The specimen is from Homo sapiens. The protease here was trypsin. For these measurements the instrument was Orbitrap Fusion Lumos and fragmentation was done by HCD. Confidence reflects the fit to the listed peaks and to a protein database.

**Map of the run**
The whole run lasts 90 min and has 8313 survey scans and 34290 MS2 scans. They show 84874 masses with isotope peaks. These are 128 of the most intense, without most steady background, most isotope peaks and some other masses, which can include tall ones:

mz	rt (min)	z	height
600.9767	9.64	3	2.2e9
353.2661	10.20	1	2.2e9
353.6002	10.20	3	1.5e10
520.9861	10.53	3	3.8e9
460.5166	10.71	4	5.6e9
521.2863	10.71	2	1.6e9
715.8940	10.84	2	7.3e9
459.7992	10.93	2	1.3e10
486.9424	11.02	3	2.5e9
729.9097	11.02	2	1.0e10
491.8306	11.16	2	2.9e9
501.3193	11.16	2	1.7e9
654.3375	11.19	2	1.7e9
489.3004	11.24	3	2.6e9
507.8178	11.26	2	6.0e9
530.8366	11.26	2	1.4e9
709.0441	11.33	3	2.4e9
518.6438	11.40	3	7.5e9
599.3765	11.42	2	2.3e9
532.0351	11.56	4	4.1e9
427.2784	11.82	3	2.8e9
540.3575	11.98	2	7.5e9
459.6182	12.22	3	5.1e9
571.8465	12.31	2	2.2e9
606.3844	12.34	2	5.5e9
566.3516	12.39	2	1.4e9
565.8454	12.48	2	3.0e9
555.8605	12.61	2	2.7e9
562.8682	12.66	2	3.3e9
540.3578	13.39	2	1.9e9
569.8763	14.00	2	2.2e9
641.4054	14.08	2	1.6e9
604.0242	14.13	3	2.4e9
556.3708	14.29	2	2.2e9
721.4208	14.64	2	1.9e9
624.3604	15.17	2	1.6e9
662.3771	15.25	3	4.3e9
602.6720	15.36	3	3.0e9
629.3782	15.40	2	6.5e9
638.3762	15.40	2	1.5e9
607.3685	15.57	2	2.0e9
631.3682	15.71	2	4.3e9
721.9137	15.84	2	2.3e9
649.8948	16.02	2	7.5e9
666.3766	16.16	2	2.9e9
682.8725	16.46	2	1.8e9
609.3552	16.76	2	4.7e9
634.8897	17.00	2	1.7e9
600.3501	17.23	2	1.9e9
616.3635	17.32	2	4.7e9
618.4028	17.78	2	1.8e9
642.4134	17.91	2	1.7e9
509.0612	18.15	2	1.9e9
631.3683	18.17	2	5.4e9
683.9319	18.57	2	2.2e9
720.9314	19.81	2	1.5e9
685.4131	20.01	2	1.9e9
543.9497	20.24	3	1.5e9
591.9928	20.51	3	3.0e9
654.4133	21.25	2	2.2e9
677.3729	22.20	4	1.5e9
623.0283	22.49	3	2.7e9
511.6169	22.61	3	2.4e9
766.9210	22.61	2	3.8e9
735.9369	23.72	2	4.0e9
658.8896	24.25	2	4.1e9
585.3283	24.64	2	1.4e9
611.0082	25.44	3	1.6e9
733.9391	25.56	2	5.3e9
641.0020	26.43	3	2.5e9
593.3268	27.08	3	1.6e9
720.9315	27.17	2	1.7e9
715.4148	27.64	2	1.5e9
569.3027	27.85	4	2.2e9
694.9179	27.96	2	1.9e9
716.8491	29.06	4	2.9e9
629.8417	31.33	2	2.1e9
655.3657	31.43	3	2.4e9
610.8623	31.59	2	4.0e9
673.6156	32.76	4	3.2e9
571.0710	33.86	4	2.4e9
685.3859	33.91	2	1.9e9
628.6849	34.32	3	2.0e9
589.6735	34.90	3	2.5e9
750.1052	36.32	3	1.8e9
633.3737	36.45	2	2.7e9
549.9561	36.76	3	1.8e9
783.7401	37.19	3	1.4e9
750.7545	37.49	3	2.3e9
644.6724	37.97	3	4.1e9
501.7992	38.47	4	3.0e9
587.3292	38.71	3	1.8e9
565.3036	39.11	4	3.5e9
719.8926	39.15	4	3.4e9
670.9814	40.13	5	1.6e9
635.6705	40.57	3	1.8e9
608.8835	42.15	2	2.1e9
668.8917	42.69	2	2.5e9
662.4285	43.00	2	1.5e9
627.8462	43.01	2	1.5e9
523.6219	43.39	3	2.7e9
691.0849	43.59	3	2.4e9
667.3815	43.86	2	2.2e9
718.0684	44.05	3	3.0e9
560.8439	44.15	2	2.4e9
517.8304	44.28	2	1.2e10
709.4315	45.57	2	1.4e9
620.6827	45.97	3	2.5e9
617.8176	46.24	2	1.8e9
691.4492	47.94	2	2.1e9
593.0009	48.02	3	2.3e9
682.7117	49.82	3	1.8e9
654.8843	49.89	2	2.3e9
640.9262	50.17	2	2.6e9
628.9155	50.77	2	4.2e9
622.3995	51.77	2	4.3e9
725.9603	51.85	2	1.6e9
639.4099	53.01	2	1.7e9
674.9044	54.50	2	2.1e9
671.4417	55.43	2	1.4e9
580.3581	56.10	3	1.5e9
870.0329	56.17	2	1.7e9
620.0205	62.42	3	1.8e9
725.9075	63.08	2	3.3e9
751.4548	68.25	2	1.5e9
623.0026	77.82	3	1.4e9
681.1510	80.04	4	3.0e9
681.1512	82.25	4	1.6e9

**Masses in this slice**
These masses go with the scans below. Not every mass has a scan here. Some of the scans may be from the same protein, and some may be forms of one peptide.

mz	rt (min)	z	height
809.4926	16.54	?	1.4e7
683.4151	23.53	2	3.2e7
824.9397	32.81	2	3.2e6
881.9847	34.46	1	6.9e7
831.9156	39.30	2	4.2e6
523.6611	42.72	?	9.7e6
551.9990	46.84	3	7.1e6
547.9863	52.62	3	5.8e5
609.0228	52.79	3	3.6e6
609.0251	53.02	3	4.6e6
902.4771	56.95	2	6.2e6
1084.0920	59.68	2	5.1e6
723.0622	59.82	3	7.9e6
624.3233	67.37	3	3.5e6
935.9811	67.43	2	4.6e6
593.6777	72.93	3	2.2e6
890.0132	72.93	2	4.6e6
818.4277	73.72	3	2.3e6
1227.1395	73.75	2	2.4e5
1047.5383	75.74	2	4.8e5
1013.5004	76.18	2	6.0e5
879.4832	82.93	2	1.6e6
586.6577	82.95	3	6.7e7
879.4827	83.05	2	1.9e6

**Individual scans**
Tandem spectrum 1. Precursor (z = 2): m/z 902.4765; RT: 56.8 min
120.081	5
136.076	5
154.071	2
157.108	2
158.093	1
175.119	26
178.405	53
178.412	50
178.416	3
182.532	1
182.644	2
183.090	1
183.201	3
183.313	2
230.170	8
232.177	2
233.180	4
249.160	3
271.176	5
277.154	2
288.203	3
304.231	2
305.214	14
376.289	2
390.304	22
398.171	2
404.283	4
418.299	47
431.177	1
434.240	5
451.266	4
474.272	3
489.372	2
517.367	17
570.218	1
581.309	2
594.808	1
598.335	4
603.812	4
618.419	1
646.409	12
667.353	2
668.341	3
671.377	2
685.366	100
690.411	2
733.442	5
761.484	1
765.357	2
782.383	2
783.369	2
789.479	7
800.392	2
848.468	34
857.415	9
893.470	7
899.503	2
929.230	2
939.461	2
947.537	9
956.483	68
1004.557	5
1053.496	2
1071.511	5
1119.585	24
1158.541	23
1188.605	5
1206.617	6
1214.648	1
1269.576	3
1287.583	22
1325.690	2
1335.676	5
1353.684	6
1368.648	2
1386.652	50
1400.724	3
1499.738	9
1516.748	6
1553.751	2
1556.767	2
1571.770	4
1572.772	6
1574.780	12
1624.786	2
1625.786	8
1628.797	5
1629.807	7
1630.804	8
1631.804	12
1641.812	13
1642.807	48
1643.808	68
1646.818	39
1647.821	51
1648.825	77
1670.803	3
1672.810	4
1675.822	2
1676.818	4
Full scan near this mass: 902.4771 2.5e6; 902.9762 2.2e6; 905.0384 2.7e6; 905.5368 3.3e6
Peptide matches:
- [TMTpro]-IVESDVGDSFYIR	0.99
From: Tight junction protein 1 (TJP1, Q07157)
Ion assignments: 120.081 (immonium F), 136.076 (immonium Y), 157.108 (y(1)-18), 158.093 (y(1)-17), 175.119 (y(1)), 249.160 (int YI-28), 271.176 (y(2)-17), 277.154 (int YI), 288.203 (y(2)), 305.214 (tag ion), 390.304 (a(1)), 398.171 (int SFY), 418.299 (b(1)), 431.177 (int VESD), 434.240 (y(3)-17), 451.266 (y(3)), 489.372 (a(2)), 517.367 (b(2)), 581.309 (y(4)-17), 598.335 (y(4)), 618.419 (a(3)), 646.409 (b(3)), 667.353 (y(5)-18), 668.341 (y(5)-17), 685.366 (y(5)), 733.442 (b(4)), 782.383 (y(6)-18), 783.369 (y(6)-17), 800.392 (y(6)), 848.468 (b(5)), 857.415 (y(7)), 893.470 (precursor-18^2+), 939.461 (y(8)-17), 947.537 (b(6)), 956.483 (y(8)), 1004.557 (b(7)), 1053.496 (y(9)-18), 1071.511 (y(9)), 1119.585 (b(8)), 1158.541 (y(10)), 1188.605 (b(9)-18), 1206.617 (b(9)), 1269.576 (y(11)-18), 1287.583 (y(11)), 1325.690 (a(10)), 1335.676 (b(10)-18), 1353.684 (b(10)), 1368.648 (y(12)-18), 1386.652 (y(12)), 1516.748 (b(11))

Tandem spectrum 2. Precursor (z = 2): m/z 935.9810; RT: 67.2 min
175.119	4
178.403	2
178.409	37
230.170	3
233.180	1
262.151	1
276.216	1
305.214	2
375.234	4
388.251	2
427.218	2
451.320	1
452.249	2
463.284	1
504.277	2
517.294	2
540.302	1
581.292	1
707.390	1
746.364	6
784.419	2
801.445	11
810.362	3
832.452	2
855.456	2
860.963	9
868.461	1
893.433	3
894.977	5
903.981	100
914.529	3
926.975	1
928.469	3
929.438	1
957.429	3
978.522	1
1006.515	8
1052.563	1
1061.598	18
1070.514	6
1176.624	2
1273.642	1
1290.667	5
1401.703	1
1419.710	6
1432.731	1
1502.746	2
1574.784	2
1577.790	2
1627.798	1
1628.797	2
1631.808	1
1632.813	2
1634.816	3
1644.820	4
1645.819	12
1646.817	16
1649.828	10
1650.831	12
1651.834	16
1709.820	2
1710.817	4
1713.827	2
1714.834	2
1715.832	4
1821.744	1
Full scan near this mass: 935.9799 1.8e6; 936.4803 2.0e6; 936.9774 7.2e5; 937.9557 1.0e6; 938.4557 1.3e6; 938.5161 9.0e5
Peptide matches:
- [TMTpro]-M[Oxidation]ENDFLPSLELSR	0.99
From: Inositol polyphosphate 5-phosphatase OCRL (OCRL, Q01968)
Ion assignments: 175.119 (y(1)), 262.151 (y(2)), 305.214 (tag ion), 375.234 (y(3)), 427.218 (int PSLE), 452.249 (b(1)), 504.277 (y(4)), 517.294 (b(2)-64), 540.302 (int PSLEL), 581.292 (b(2)), 746.364 (b(4)-64), 784.419 (y(7)-17), 801.445 (y(7)), 810.362 (b(4)), 893.433 (b(5)-64), 903.981 (precursor-64^2+), 914.529 (y(8)), 926.975 (precursor-18^2+), 929.438 (a(5)), 957.429 (b(5)), 1006.515 (b(6)-64), 1061.598 (y(9)), 1070.514 (b(6)), 1176.624 (y(10)), 1273.642 (y(11)-17), 1290.667 (y(11)), 1401.703 (y(12)-18), 1419.710 (y(12)), 1432.731 (b(10)-64)

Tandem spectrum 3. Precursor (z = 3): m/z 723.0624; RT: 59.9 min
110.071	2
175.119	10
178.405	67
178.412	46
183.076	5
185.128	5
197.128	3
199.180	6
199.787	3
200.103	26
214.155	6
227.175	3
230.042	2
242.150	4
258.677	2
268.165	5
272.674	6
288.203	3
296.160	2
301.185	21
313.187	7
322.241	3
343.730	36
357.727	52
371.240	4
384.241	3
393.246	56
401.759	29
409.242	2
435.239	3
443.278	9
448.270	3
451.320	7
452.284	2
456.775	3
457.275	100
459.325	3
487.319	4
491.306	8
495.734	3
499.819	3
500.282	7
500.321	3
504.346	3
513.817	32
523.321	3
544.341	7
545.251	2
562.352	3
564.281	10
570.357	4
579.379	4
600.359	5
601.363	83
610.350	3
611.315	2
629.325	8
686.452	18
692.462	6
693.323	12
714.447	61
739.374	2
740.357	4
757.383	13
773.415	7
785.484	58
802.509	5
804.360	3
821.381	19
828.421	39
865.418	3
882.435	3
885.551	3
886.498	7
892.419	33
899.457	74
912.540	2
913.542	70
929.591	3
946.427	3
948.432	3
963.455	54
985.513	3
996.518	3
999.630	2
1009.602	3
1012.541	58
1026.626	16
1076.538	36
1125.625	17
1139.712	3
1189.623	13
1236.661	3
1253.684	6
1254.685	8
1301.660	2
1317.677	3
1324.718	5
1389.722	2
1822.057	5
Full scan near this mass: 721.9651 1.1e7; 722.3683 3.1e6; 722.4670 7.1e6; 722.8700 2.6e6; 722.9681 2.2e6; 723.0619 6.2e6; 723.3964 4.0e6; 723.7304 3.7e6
Peptide matches:
- [TMTpro]-FASYINNDM[Oxidation]VLQK[TMTpro]	0.90
From: Sialate O-acetylesterase (SIAE, Q9HAT2)
Ion assignments: 451.320 (y(1)), 452.284 (b(1)), 523.321 (b(2)), 562.352 (y(2)-17), 579.379 (y(2)), 610.350 (b(3)), 692.462 (y(3)), 773.415 (b(4)), 886.498 (b(5))

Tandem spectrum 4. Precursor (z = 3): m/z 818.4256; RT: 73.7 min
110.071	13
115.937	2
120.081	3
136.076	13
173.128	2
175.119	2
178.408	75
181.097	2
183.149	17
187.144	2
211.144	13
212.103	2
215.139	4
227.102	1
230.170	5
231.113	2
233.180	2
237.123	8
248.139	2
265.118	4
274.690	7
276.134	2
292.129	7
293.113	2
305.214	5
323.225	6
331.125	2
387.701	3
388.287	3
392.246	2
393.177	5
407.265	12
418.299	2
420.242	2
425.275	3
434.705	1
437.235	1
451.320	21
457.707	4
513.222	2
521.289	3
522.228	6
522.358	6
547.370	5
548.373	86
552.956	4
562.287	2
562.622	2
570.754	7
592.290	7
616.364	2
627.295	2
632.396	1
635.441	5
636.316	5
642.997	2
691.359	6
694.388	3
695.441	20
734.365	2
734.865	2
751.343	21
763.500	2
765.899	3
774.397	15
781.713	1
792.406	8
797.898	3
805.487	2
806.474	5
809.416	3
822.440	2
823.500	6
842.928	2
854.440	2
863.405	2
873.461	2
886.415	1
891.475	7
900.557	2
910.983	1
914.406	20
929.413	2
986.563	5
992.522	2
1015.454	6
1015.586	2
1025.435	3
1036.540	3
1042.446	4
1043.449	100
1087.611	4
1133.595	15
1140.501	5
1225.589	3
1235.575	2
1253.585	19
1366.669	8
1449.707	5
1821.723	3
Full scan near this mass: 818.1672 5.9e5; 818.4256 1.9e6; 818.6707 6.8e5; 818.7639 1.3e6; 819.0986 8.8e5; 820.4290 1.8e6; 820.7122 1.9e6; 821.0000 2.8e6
Peptide matches:
- [TMTpro]-SEDDYEPIITYQFPK[TMTpro]	0.99
From: DENN domain-containing protein 2D (DENND2D, Q9H6A0)
Ion assignments: 120.081 (immonium F), 136.076 (immonium Y), 183.149 (int PI-28), 187.144 (int IT-28), 211.144 (int PI), 215.139 (int IT), 227.102 (int EP), 237.123 (int TY-28), 248.139 (int QF-28), 265.118 (int TY), 274.690 (y(2)^2+), 276.134 (int QF), 292.129 (int YQ), 293.113 (int YE), 305.214 (tag ion), 392.246 (b(1)), 393.177 (int TYQ), 425.275 (int PIIT), 451.320 (y(1)), 521.289 (b(2)), 548.373 (y(2)), 636.316 (b(3)), 695.441 (y(3)), 751.343 (b(4)), 805.487 (y(4)-18), 806.474 (y(4)-17), 823.500 (y(4)), 886.415 (a(5)), 914.406 (b(5)), 986.563 (y(5)), 1015.454 (a(6)), 1025.435 (b(6)-18), 1043.449 (b(6)), 1087.611 (y(6)), 1140.501 (b(7)), 1225.589 (a(8)), 1235.575 (b(8)-18), 1253.585 (b(8)), 1366.669 (b(9)), 1449.707 (b(10)-18)

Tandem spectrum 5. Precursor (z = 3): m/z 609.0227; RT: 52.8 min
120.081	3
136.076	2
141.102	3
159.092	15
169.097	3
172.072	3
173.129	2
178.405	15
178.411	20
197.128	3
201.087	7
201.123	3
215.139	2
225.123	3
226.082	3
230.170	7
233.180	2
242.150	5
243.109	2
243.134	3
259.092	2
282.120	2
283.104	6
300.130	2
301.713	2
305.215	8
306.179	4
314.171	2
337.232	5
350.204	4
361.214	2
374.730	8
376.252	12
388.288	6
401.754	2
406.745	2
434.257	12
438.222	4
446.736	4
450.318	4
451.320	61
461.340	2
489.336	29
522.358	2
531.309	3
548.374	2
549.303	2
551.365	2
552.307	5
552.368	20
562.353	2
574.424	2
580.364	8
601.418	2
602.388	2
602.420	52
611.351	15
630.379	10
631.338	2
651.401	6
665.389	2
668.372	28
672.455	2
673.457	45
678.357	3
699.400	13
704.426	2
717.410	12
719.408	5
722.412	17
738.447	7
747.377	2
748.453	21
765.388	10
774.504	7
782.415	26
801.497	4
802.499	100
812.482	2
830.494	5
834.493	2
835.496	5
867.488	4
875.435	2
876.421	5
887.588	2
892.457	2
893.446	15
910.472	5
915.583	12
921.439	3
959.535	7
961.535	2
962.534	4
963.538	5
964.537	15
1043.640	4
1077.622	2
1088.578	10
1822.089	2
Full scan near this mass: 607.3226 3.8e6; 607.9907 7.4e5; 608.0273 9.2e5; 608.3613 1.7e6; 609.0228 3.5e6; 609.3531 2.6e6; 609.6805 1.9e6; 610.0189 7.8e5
Peptide matches:
- [TMTpro]-ALLAEIQNGC[Carbamidomethyl]K[TMTpro]	0.99
From: Protein phosphatase 1 regulatory subunit 37 (PPP1R37, O75864)
Ion assignments: 172.072 (int NG), 201.087 (int AE), 215.139 (int EI-28), 225.123 (int EI-18), 242.150 (int IQ), 243.109 (int QN), 243.134 (int EI), 300.130 (int QNG), 305.215 (tag ion), 306.179 (y(2)^2+), 314.171 (int LAE), 376.252 (b(1)), 451.320 (y(1)), 461.340 (a(2)), 489.336 (b(2)), 574.424 (a(3)), 602.420 (b(3)), 611.351 (y(2)), 668.372 (y(3)), 673.457 (b(4)), 765.388 (y(4)-17), 774.504 (a(5)), 782.415 (y(4)), 802.499 (b(5)), 887.588 (a(6)), 893.446 (y(5)-17), 910.472 (y(5)), 915.583 (b(6)), 1043.640 (b(7))
Probably mixed in: [TMTpro]-EPVSLEEWTK[TMTpro], charge 3, m/z 609.35; its peaks: 531.309 (b(2)), 552.368 (y(2)), 630.379 (b(3)), 717.410 (b(4)), 738.447 (y(3)), 830.494 (b(5)), 867.488 (y(4)), 959.535 (b(6)), 1088.578 (b(7))

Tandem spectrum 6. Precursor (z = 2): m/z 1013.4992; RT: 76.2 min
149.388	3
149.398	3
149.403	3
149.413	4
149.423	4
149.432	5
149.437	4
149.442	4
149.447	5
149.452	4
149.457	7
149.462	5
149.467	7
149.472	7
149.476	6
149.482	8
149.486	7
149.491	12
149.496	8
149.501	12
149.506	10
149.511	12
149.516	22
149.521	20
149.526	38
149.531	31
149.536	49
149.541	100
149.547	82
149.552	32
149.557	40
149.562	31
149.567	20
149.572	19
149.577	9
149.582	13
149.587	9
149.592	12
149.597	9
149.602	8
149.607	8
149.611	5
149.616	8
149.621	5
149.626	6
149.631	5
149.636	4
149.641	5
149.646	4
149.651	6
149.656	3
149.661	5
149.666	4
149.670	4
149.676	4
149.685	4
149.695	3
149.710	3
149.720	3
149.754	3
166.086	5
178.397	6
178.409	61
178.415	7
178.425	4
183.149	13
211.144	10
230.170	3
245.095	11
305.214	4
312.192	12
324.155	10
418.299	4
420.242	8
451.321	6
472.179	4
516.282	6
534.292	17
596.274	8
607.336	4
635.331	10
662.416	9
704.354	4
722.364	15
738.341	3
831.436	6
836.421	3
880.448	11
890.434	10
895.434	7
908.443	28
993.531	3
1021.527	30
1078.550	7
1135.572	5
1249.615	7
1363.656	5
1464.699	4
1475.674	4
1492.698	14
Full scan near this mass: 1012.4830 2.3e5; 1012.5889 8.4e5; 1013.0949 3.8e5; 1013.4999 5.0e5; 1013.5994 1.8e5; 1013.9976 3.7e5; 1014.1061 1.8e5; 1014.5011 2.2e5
Peptide matches:
- [TMTpro]-DSQSWIGGNNEPLTGF	0.99
From: Atlastin-2 (ATL2, Q8NHH9)
Ion assignments: 166.086 (y(1)), 305.214 (tag ion), 324.155 (y(3)), 420.242 (b(1)), 516.282 (y(5)-18), 534.292 (y(5)), 607.336 (a(3)), 635.331 (b(3)), 704.354 (b(4)-18), 722.364 (b(4)), 880.448 (a(5)), 890.434 (b(5)-18), 908.443 (b(5)), 993.531 (a(6)), 1021.527 (b(6)), 1078.550 (b(7)), 1135.572 (b(8)), 1249.615 (b(9)), 1363.656 (b(10)), 1464.699 (a(11)), 1475.674 (b(11)-17), 1492.698 (b(11))

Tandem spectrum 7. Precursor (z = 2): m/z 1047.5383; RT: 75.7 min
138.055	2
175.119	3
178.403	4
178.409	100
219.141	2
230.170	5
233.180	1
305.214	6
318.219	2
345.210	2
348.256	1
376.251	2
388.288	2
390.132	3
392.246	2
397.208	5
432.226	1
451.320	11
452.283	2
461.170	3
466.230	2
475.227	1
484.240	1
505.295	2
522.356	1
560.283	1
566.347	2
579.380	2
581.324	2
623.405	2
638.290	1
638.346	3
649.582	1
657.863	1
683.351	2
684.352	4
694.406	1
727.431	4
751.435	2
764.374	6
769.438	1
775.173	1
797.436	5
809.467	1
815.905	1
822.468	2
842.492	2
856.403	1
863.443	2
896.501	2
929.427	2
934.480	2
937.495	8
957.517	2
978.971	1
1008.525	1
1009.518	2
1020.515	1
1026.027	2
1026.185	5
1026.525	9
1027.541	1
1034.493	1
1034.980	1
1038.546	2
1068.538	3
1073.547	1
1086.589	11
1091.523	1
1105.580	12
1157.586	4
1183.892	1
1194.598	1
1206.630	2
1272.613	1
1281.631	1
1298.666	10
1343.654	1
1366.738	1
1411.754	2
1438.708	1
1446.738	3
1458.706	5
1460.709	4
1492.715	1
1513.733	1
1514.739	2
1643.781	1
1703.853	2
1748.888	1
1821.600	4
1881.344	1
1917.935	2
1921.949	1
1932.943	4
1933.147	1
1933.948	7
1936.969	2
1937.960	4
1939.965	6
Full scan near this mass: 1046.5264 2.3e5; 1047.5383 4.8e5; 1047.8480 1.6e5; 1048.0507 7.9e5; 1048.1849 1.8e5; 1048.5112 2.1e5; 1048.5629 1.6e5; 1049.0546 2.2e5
Peptide matches:
- [TMTpro]-ALDFADESGSVSC[Carbamidomethyl]K[TMTpro]	0.55
From: Putative Dresden prostate carcinoma protein 2 (HMGN2P46, Q86SG4), if the peptide is right
Ion assignments: 305.214 (tag ion), 348.256 (a(1)), 376.251 (b(1)), 451.320 (y(1)), 751.435 (b(4)), 797.436 (y(4)), 822.468 (b(5)), 937.495 (b(6)), 1038.546 (precursor-18^2+), 1157.586 (y(8)), 1272.613 (y(9)), 1343.654 (y(10)), 1643.781 (b(13))

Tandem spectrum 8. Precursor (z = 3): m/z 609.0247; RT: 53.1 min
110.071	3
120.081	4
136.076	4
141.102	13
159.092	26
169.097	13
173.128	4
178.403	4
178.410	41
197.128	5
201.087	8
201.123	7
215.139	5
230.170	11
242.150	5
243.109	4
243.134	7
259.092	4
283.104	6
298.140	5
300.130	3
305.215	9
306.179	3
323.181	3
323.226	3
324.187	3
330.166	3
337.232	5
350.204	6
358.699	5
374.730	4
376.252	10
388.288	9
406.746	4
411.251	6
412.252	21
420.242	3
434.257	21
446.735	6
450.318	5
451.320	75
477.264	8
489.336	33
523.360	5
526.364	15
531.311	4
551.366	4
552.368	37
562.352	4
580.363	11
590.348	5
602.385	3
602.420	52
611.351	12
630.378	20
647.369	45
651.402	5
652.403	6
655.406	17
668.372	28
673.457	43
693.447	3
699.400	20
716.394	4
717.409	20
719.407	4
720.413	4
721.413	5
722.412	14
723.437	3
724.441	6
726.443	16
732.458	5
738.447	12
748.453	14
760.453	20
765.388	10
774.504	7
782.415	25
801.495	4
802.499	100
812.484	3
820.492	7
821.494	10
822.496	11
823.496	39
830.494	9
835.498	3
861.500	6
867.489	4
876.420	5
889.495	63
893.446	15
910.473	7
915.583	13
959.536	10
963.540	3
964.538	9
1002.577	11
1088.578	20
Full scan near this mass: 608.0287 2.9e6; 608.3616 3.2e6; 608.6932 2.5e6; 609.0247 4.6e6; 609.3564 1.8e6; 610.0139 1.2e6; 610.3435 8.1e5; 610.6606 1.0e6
Same precursor as scan 5 and at about the same time. The peaks in common include that scan's b(5), b(6), y(1), y(2), y(2)^2+, y(3), y(4) and y(5).
Peptide matches:
- [TMTpro]-ALLAEIQNGC[Carbamidomethyl]K[TMTpro]	0.99
From: Protein phosphatase 1 regulatory subunit 37 (PPP1R37, O75864)
Ion assignments: 300.130 (int QNG), 305.215 (tag ion), 306.179 (y(2)^2+), 376.252 (b(1)), 451.320 (y(1)), 489.336 (b(2)), 602.420 (b(3)), 611.351 (y(2)), 668.372 (y(3)), 673.457 (b(4)), 765.388 (y(4)-17), 774.504 (a(5)), 782.415 (y(4)), 802.499 (b(5)), 893.446 (y(5)-17), 910.473 (y(5)), 915.583 (b(6))
Probably mixed in: [TMTpro]-EPVSLEEWTK[TMTpro], charge 3, m/z 609.35; its peaks: 531.311 (b(2)), 552.368 (y(2)), 630.378 (b(3)), 717.409 (b(4)), 738.447 (y(3)), 830.494 (b(5)), 867.489 (y(4)), 959.536 (b(6)), 1088.578 (b(7))

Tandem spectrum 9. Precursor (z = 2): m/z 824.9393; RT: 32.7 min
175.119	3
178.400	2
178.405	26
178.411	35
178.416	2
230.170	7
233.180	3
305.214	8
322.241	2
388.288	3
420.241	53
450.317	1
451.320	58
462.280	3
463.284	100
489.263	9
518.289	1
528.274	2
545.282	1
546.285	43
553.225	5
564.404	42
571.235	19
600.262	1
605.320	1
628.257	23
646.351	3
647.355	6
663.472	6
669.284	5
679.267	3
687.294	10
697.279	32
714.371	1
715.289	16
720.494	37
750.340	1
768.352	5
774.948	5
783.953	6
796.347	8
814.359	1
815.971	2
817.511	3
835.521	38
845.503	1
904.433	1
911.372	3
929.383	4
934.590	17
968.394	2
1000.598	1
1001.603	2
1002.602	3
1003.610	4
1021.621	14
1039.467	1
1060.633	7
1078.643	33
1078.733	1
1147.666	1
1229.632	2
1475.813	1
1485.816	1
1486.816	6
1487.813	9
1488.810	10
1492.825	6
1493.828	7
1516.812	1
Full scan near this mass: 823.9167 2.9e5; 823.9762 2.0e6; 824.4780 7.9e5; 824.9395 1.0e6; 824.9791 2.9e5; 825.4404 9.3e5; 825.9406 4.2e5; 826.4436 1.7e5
Peptide matches:
- [TMTpro]-DC[Trioxidation]GSVDGVIK[TMTpro]	0.90
From: NPC intracellular cholesterol transporter 2 (NPC2, P61916)
Ion assignments: 305.214 (tag ion), 420.241 (b(1)), 451.320 (y(1)), 553.225 (b(2)-18), 564.404 (y(2)), 571.235 (b(2)), 600.262 (a(3)), 628.257 (b(3)), 663.472 (y(3)), 687.294 (a(4)), 697.279 (b(4)-18), 715.289 (b(4)), 720.494 (y(4)), 796.347 (b(5)-18), 814.359 (b(5)), 817.511 (y(5)-18), 835.521 (y(5)), 911.372 (b(6)-18), 929.383 (b(6)), 934.590 (y(6)), 968.394 (b(7)-18), 1003.610 (y(7)-18), 1021.621 (y(7)), 1060.633 (y(8)-18), 1078.643 (y(8)), 1229.632 (y(9))

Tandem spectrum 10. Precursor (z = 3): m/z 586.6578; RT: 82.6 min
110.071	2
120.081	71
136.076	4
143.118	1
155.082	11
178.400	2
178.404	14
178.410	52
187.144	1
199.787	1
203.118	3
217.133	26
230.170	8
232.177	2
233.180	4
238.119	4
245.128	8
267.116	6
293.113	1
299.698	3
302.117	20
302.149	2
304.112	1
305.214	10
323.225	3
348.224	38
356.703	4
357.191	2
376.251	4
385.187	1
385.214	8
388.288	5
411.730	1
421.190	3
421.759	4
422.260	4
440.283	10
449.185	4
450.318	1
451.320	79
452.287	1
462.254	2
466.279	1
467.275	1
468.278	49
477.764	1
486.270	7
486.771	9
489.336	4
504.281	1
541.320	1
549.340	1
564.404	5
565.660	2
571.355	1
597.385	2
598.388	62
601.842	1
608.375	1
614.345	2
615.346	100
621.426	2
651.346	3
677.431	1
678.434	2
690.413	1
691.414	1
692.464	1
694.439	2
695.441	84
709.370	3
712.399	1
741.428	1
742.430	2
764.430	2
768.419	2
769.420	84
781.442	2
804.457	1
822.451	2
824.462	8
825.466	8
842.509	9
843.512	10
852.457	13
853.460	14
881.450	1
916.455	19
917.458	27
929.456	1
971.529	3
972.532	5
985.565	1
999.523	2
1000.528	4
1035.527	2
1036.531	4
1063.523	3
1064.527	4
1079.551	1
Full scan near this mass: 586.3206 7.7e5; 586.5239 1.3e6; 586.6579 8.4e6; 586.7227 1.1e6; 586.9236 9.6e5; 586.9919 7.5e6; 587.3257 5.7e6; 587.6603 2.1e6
Peptide matches:
- [TMTpro]-YFPGM[Oxidation]FPFK[TMTpro]	0.99
From: Isoform 1 of Scavenger receptor class B member 1 (SCARB1, Q8WTV0-2) (or a close relative)
Ion assignments: 120.081 (immonium F), 136.076 (immonium Y), 155.082 (int PG), 217.133 (int FP-28), 245.128 (int FP), 299.698 (y(2)^2+), 302.117 (int PGM[Oxidation]), 302.149 (int FPG), 305.214 (tag ion), 348.224 (y(3)^2+), 421.759 (y(4)^2+), 422.260 (y(4)^2+ isotope), 440.283 (a(1)), 449.185 (int FPGM[Oxidation]), 451.320 (y(1)), 468.278 (b(1)), 598.388 (y(2)), 615.346 (b(2)), 677.431 (y(3)-18), 695.441 (y(3)), 712.399 (b(3)), 741.428 (a(4)), 769.420 (b(4)), 842.509 (y(4)), 843.512 (y(4) isotope), 852.457 (b(5)-64), 853.460 (b(5)-64 isotope), 916.455 (b(5)), 999.523 (b(6)-64), 1035.527 (a(6)), 1063.523 (b(6))

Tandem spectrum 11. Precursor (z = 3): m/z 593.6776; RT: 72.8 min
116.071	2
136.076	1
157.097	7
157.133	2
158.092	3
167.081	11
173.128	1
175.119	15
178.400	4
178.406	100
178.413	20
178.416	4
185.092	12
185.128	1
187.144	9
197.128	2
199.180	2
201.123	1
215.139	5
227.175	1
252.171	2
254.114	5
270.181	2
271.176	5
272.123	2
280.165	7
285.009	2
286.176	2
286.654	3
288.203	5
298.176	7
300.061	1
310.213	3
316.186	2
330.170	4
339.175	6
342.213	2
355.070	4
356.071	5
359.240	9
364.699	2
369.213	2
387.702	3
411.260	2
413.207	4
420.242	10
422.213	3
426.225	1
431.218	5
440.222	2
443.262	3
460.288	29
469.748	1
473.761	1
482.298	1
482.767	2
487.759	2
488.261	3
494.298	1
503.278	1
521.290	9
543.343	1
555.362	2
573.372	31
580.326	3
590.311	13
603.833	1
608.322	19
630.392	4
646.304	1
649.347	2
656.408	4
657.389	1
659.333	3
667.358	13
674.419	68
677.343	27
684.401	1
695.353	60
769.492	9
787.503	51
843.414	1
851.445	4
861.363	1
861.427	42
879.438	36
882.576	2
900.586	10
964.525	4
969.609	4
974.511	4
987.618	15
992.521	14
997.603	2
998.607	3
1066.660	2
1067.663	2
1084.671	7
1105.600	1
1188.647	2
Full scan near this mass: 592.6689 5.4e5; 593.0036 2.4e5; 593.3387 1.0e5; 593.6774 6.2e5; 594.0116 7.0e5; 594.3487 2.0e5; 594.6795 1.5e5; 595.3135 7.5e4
Peptide matches:
- [TMTpro]-DTSSPSILTLTAIR	0.99
From: BOS complex subunit NOMO1 (NOMO1, Q15155) (or a close relative)
Ion assignments: 157.097 (int SP-28), 157.133 (int AI-28), 158.092 (y(1)-17), 167.081 (int SP-18), 173.128 (int SI-28), 175.119 (y(1)), 185.092 (int SP), 185.128 (int AI), 187.144 (int LT-28), 197.128 (int LT-18), 199.180 (int IL-28), 201.123 (int SI), 215.139 (int LT), 227.175 (int IL), 254.114 (int SSP-18), 271.176 (y(2)-17), 272.123 (int SSP), 280.165 (int PSI-18), 286.176 (int LTA), 288.203 (y(2)), 298.176 (int PSI), 316.186 (int TLT), 342.213 (y(3)-17), 359.240 (y(3)), 411.260 (int PSIL), 420.242 (b(1)), 443.262 (y(4)-17), 460.288 (y(4)), 503.278 (b(2)-18), 521.290 (b(2)), 555.362 (y(5)-18), 573.372 (y(5)), 580.326 (a(3)), 590.311 (b(3)-18), 608.322 (b(3)), 656.408 (y(6)-18), 657.389 (y(6)-17), 667.358 (a(4)), 674.419 (y(6)), 677.343 (b(4)-18), 695.353 (b(4)), 769.492 (y(7)-18), 787.503 (y(7)), 851.445 (a(6)), 861.427 (b(6)-18), 879.438 (b(6)), 882.576 (y(8)-18), 900.586 (y(8)), 964.525 (a(7)), 969.609 (y(9)-18), 974.511 (b(7)-18), 987.618 (y(9)), 992.521 (b(7)), 1066.660 (y(10)-18), 1067.663 (y(10)-18 isotope), 1084.671 (y(10)), 1105.600 (b(8)), 1188.647 (b(9)-18)

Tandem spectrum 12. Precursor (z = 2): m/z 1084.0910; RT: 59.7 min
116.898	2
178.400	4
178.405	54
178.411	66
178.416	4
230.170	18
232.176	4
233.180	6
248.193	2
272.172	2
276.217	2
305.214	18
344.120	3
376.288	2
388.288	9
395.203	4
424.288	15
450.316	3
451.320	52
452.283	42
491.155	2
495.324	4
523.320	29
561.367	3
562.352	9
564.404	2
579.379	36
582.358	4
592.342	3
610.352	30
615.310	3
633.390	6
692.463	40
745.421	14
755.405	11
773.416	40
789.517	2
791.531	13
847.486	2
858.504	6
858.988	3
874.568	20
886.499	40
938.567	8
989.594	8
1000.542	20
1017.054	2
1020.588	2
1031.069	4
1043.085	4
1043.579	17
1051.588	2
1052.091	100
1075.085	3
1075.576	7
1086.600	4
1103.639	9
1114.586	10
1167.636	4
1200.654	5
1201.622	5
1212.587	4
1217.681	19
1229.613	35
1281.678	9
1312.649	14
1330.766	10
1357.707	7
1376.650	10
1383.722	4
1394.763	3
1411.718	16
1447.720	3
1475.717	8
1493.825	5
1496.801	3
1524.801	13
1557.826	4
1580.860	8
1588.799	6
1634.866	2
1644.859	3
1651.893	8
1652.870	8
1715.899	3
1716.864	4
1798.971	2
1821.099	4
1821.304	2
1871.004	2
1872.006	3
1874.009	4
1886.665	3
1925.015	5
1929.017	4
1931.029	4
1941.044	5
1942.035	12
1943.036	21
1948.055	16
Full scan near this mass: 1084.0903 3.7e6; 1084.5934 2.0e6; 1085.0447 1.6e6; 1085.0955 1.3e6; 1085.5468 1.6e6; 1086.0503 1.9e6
The same neutral mass as scan 3, in a different charge state and at about the same time. Shared peaks include that scan's b(1), b(2), b(3), b(4), b(5), y(1), y(2) and y(3).
Peptide matches:
- [TMTpro]-FASYINNDM[Oxidation]VLQK[TMTpro]	0.99
From: Sialate O-acetylesterase (SIAE, Q9HAT2)
Ion assignments: 305.214 (tag ion), 344.120 (int NND), 424.288 (a(1)), 451.320 (y(1)), 452.283 (b(1)), 491.155 (int NNDM[Oxidation]), 495.324 (a(2)), 523.320 (b(2)), 561.367 (y(2)-18), 562.352 (y(2)-17), 579.379 (y(2)), 582.358 (a(3)), 592.342 (b(3)-18), 610.352 (b(3)), 692.463 (y(3)), 745.421 (a(4)), 755.405 (b(4)-18), 773.416 (b(4)), 791.531 (y(4)), 858.504 (a(5)), 874.568 (y(5)-64), 886.499 (b(5)), 938.567 (y(5)), 989.594 (y(6)-64), 1000.542 (b(6)), 1052.091 (precursor-64^2+), 1075.085 (precursor-18^2+), 1075.576 (precursor-17^2+), 1103.639 (y(7)-64), 1114.586 (b(7)), 1167.636 (y(7)), 1201.622 (a(8)), 1212.587 (b(8)-17), 1217.681 (y(8)-64), 1229.613 (b(8)), 1281.678 (y(8)), 1312.649 (b(9)-64), 1330.766 (y(9)-64), 1376.650 (b(9)), 1394.763 (y(9)), 1411.718 (b(10)-64), 1447.720 (a(10)), 1475.717 (b(10)), 1493.825 (y(10)-64), 1524.801 (b(11)-64), 1557.826 (y(10)), 1580.860 (y(11)-64), 1588.799 (b(11)), 1644.859 (y(11)), 1651.893 (y(12)-64), 1652.870 (b(12)-64), 1715.899 (y(12)), 1716.864 (b(12))

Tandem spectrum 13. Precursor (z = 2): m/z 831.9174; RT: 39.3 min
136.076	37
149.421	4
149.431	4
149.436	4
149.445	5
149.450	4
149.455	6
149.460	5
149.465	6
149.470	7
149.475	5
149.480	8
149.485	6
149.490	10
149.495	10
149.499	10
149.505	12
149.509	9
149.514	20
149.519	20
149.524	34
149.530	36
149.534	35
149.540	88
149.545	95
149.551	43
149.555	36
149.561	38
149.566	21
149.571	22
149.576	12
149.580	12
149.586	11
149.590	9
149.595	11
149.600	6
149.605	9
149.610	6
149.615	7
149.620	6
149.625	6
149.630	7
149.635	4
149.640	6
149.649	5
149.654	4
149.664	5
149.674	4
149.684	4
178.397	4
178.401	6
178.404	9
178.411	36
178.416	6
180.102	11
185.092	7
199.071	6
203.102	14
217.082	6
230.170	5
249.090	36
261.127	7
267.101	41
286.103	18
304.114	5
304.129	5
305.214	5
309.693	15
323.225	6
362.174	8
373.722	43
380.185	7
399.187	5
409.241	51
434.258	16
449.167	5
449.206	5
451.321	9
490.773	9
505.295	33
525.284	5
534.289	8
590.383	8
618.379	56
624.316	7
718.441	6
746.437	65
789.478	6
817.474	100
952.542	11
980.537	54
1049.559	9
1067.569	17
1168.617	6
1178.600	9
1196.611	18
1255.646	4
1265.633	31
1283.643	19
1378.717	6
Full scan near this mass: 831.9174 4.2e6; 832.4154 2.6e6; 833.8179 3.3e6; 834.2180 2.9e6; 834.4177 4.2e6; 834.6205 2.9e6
Peptide matches:
- [TMTpro]-EAIQAYSESLM[Oxidation]T	0.99
From: Isoform 1 of Scavenger receptor class B member 1 (SCARB1, Q8WTV0-2) (or a close relative)
Ion assignments: 136.076 (immonium Y), 203.102 (y(2)-64), 249.090 (y(2)-18), 267.101 (y(2)), 286.103 (int SES-18), 304.114 (int SES), 305.214 (tag ion), 362.174 (y(3)-18), 380.185 (y(3)), 434.258 (b(1)), 449.206 (y(4)-18), 505.295 (b(2)), 590.383 (a(3)), 618.379 (b(3)), 718.441 (a(4)), 746.437 (b(4)), 789.478 (a(5)), 817.474 (b(5)), 952.542 (a(6)), 980.537 (b(6)), 1049.559 (b(7)-18), 1067.569 (b(7)), 1168.617 (a(8)), 1178.600 (b(8)-18), 1196.611 (b(8)), 1255.646 (a(9)), 1265.633 (b(9)-18), 1283.643 (b(9)), 1378.717 (b(10)-18)

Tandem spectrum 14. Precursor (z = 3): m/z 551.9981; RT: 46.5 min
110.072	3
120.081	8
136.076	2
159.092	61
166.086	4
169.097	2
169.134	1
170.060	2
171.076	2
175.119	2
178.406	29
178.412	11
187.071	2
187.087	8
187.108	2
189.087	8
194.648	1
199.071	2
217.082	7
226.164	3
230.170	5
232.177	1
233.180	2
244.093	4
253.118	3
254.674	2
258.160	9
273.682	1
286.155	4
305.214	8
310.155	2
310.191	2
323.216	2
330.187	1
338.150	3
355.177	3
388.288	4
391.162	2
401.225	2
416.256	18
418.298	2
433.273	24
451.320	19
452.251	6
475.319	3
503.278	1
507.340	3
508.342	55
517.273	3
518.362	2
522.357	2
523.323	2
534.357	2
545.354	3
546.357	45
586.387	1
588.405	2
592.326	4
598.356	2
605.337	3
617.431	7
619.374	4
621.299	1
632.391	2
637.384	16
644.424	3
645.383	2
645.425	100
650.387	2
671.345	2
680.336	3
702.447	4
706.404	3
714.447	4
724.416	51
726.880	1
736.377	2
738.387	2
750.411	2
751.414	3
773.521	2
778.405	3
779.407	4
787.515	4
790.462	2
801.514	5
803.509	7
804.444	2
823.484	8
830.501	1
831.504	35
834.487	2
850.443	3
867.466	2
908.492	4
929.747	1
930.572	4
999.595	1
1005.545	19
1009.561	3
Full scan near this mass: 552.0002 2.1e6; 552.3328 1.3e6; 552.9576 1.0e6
Peptide matches:
- [TMTpro]-QLVWVSEGK[TMTpro]	0.99
From: Tight junction protein 1 (TJP1, Q07157)
Ion assignments: 159.092 (immonium W), 169.097 (int VS-18), 187.071 (int EG), 187.108 (int VS), 189.087 (int SE-28), 199.071 (int SE-18), 217.082 (int SE), 226.164 (y(1)^2+), 254.674 (y(2)^2+), 258.160 (int VW-28), 286.155 (int VW), 305.214 (tag ion), 310.191 (y(3)-18^2+), 433.273 (b(1)), 451.320 (y(1)), 508.342 (y(2)), 518.362 (a(2)), 546.357 (b(2)), 617.431 (a(3)), 619.374 (y(3)-18), 637.384 (y(3)), 645.425 (b(3)), 706.404 (y(4)-18), 724.416 (y(4)), 803.509 (a(4)), 823.484 (y(5)), 831.504 (b(4)), 930.572 (b(5)), 999.595 (b(6)-18), 1009.561 (y(6))

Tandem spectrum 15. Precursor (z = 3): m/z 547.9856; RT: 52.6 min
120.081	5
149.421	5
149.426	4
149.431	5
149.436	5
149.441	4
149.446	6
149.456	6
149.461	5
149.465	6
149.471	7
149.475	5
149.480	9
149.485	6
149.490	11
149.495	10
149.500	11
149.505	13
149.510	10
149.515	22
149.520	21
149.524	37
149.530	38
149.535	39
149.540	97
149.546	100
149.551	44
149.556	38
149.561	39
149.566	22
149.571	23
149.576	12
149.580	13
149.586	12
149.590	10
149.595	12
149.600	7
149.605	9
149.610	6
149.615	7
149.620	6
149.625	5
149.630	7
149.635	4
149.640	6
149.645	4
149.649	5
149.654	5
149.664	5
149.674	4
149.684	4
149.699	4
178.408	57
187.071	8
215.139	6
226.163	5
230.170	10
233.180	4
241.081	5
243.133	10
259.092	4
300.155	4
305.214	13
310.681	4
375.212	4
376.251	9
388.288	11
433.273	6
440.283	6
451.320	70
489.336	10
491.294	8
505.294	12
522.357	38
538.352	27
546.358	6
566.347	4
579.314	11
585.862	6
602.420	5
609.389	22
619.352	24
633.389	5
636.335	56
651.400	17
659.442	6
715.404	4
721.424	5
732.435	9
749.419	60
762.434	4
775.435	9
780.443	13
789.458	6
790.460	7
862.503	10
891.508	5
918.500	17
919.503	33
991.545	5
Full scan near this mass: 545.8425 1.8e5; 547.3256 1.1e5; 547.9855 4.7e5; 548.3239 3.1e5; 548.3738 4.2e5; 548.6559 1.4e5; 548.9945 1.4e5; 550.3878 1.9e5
Peptide matches:
- [TMTpro]-AEMLLEEAK[TMTpro]	0.99
From: Laminin subunit beta-1 (LAMB1, P07942)
Ion assignments: 226.163 (y(1)^2+), 305.214 (tag ion), 376.251 (b(1)), 451.320 (y(1)), 505.294 (b(2)), 522.357 (y(2)), 633.389 (y(3)-18), 636.335 (b(3)), 651.400 (y(3)), 721.424 (a(4)), 749.419 (b(4)), 762.434 (y(4)-18), 780.443 (y(4)), 862.503 (b(5)), 991.545 (b(6))

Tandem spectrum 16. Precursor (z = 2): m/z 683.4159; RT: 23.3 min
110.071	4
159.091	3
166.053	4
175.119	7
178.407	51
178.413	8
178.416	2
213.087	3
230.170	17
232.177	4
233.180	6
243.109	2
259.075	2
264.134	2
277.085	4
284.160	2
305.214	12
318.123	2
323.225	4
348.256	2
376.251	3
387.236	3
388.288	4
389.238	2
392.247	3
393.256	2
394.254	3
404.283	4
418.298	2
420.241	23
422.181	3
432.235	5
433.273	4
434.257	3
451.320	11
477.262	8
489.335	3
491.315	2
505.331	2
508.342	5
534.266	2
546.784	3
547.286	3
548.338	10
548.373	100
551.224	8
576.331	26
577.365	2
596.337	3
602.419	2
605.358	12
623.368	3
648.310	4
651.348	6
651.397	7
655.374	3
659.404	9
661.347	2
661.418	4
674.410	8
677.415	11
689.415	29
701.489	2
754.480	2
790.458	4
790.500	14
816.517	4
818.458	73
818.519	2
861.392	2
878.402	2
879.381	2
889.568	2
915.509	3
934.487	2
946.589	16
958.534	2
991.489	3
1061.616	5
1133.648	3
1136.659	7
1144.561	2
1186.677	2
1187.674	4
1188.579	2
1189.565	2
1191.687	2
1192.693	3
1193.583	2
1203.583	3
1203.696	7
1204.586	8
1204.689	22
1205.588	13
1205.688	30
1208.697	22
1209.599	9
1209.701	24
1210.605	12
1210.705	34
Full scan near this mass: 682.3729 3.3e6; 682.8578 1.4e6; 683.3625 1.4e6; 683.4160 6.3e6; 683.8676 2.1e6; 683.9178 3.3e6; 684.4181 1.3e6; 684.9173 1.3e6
Peptide matches:
- [TMTpro]-DGVLEPK[TMTpro]	0.99
From: RalA-binding protein 1 (RALBP1, Q15311)
Ion assignments: 305.214 (tag ion), 387.236 (y(4)-17^2+), 392.247 (a(1)), 420.241 (b(1)), 451.320 (y(1)), 477.262 (b(2)), 548.338 (a(3)), 548.373 (y(2)), 576.331 (b(3)), 659.404 (y(3)-18), 661.418 (a(4)), 674.410 (precursor-18^2+), 677.415 (y(3)), 689.415 (b(4)), 790.458 (a(5)), 790.500 (y(4)), 818.458 (b(5)), 889.568 (y(5)), 915.509 (b(6)), 946.589 (y(6))

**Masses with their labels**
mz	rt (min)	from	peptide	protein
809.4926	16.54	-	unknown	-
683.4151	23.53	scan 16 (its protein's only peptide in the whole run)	[TMTpro]-DGVLEPK[TMTpro]	RALBP1 (rests on one peptide)
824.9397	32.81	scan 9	[TMTpro]-DC[Trioxidation]GSVDGVIK[TMTpro]	NPC2
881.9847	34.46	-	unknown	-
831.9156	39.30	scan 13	[TMTpro]-EAIQAYSESLM[Oxidation]T	SCARB1 (or a close relative)
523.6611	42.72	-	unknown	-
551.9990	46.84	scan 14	[TMTpro]-QLVWVSEGK[TMTpro]	TJP1
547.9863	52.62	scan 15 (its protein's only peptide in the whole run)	[TMTpro]-AEMLLEEAK[TMTpro]	LAMB1 (rests on one peptide)
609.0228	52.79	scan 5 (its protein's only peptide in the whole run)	[TMTpro]-ALLAEIQNGC[Carbamidomethyl]K[TMTpro]	PPP1R37 (rests on one peptide)
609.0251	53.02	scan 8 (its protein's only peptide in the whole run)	[TMTpro]-ALLAEIQNGC[Carbamidomethyl]K[TMTpro]	PPP1R37 (rests on one peptide)
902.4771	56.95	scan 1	[TMTpro]-IVESDVGDSFYIR	TJP1
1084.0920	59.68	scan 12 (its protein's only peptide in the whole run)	[TMTpro]-FASYINNDM[Oxidation]VLQK[TMTpro]	SIAE (rests on one peptide)
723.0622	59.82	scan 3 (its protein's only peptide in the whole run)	[TMTpro]-FASYINNDM[Oxidation]VLQK[TMTpro]	SIAE (rests on one peptide)
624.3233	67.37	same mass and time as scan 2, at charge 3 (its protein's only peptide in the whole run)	[TMTpro]-M[Oxidation]ENDFLPSLELSR	OCRL (rests on one peptide)
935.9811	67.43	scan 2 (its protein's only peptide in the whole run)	[TMTpro]-M[Oxidation]ENDFLPSLELSR	OCRL (rests on one peptide)
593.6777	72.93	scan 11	[TMTpro]-DTSSPSILTLTAIR	NOMO1 (or a close relative)
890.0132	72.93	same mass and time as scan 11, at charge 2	[TMTpro]-DTSSPSILTLTAIR	NOMO1 (or a close relative)
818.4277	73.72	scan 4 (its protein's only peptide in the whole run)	[TMTpro]-SEDDYEPIITYQFPK[TMTpro]	DENND2D (rests on one peptide)
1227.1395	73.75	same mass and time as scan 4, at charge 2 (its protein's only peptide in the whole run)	[TMTpro]-SEDDYEPIITYQFPK[TMTpro]	DENND2D (rests on one peptide)
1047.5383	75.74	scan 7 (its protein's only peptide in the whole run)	[TMTpro]-ALDFADESGSVSC[Carbamidomethyl]K[TMTpro] (uncertain)	HMGN2P46, if the peptide is right (rests on one peptide)
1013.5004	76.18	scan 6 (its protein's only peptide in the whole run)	[TMTpro]-DSQSWIGGNNEPLTGF	ATL2 (rests on one peptide)
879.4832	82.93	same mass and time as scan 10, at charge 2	[TMTpro]-YFPGM[Oxidation]FPFK[TMTpro]	SCARB1 (or a close relative)
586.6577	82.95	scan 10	[TMTpro]-YFPGM[Oxidation]FPFK[TMTpro]	SCARB1 (or a close relative)
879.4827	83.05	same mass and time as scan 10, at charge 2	[TMTpro]-YFPGM[Oxidation]FPFK[TMTpro]	SCARB1 (or a close relative)

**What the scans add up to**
- Scans 1 and 14: 2 peptides of Tight junction protein 1 (TJP1, Q07157). These scans cover residues 510-522 and 796-804 of its 1748 residues.
- Scans 10 and 13: 2 peptides of Isoform 1 of Scavenger receptor class B member 1 (SCARB1, Q8WTV0-2). These scans cover residues 194-202 and 485-496 of its 509 residues. Each could also come from a close relative.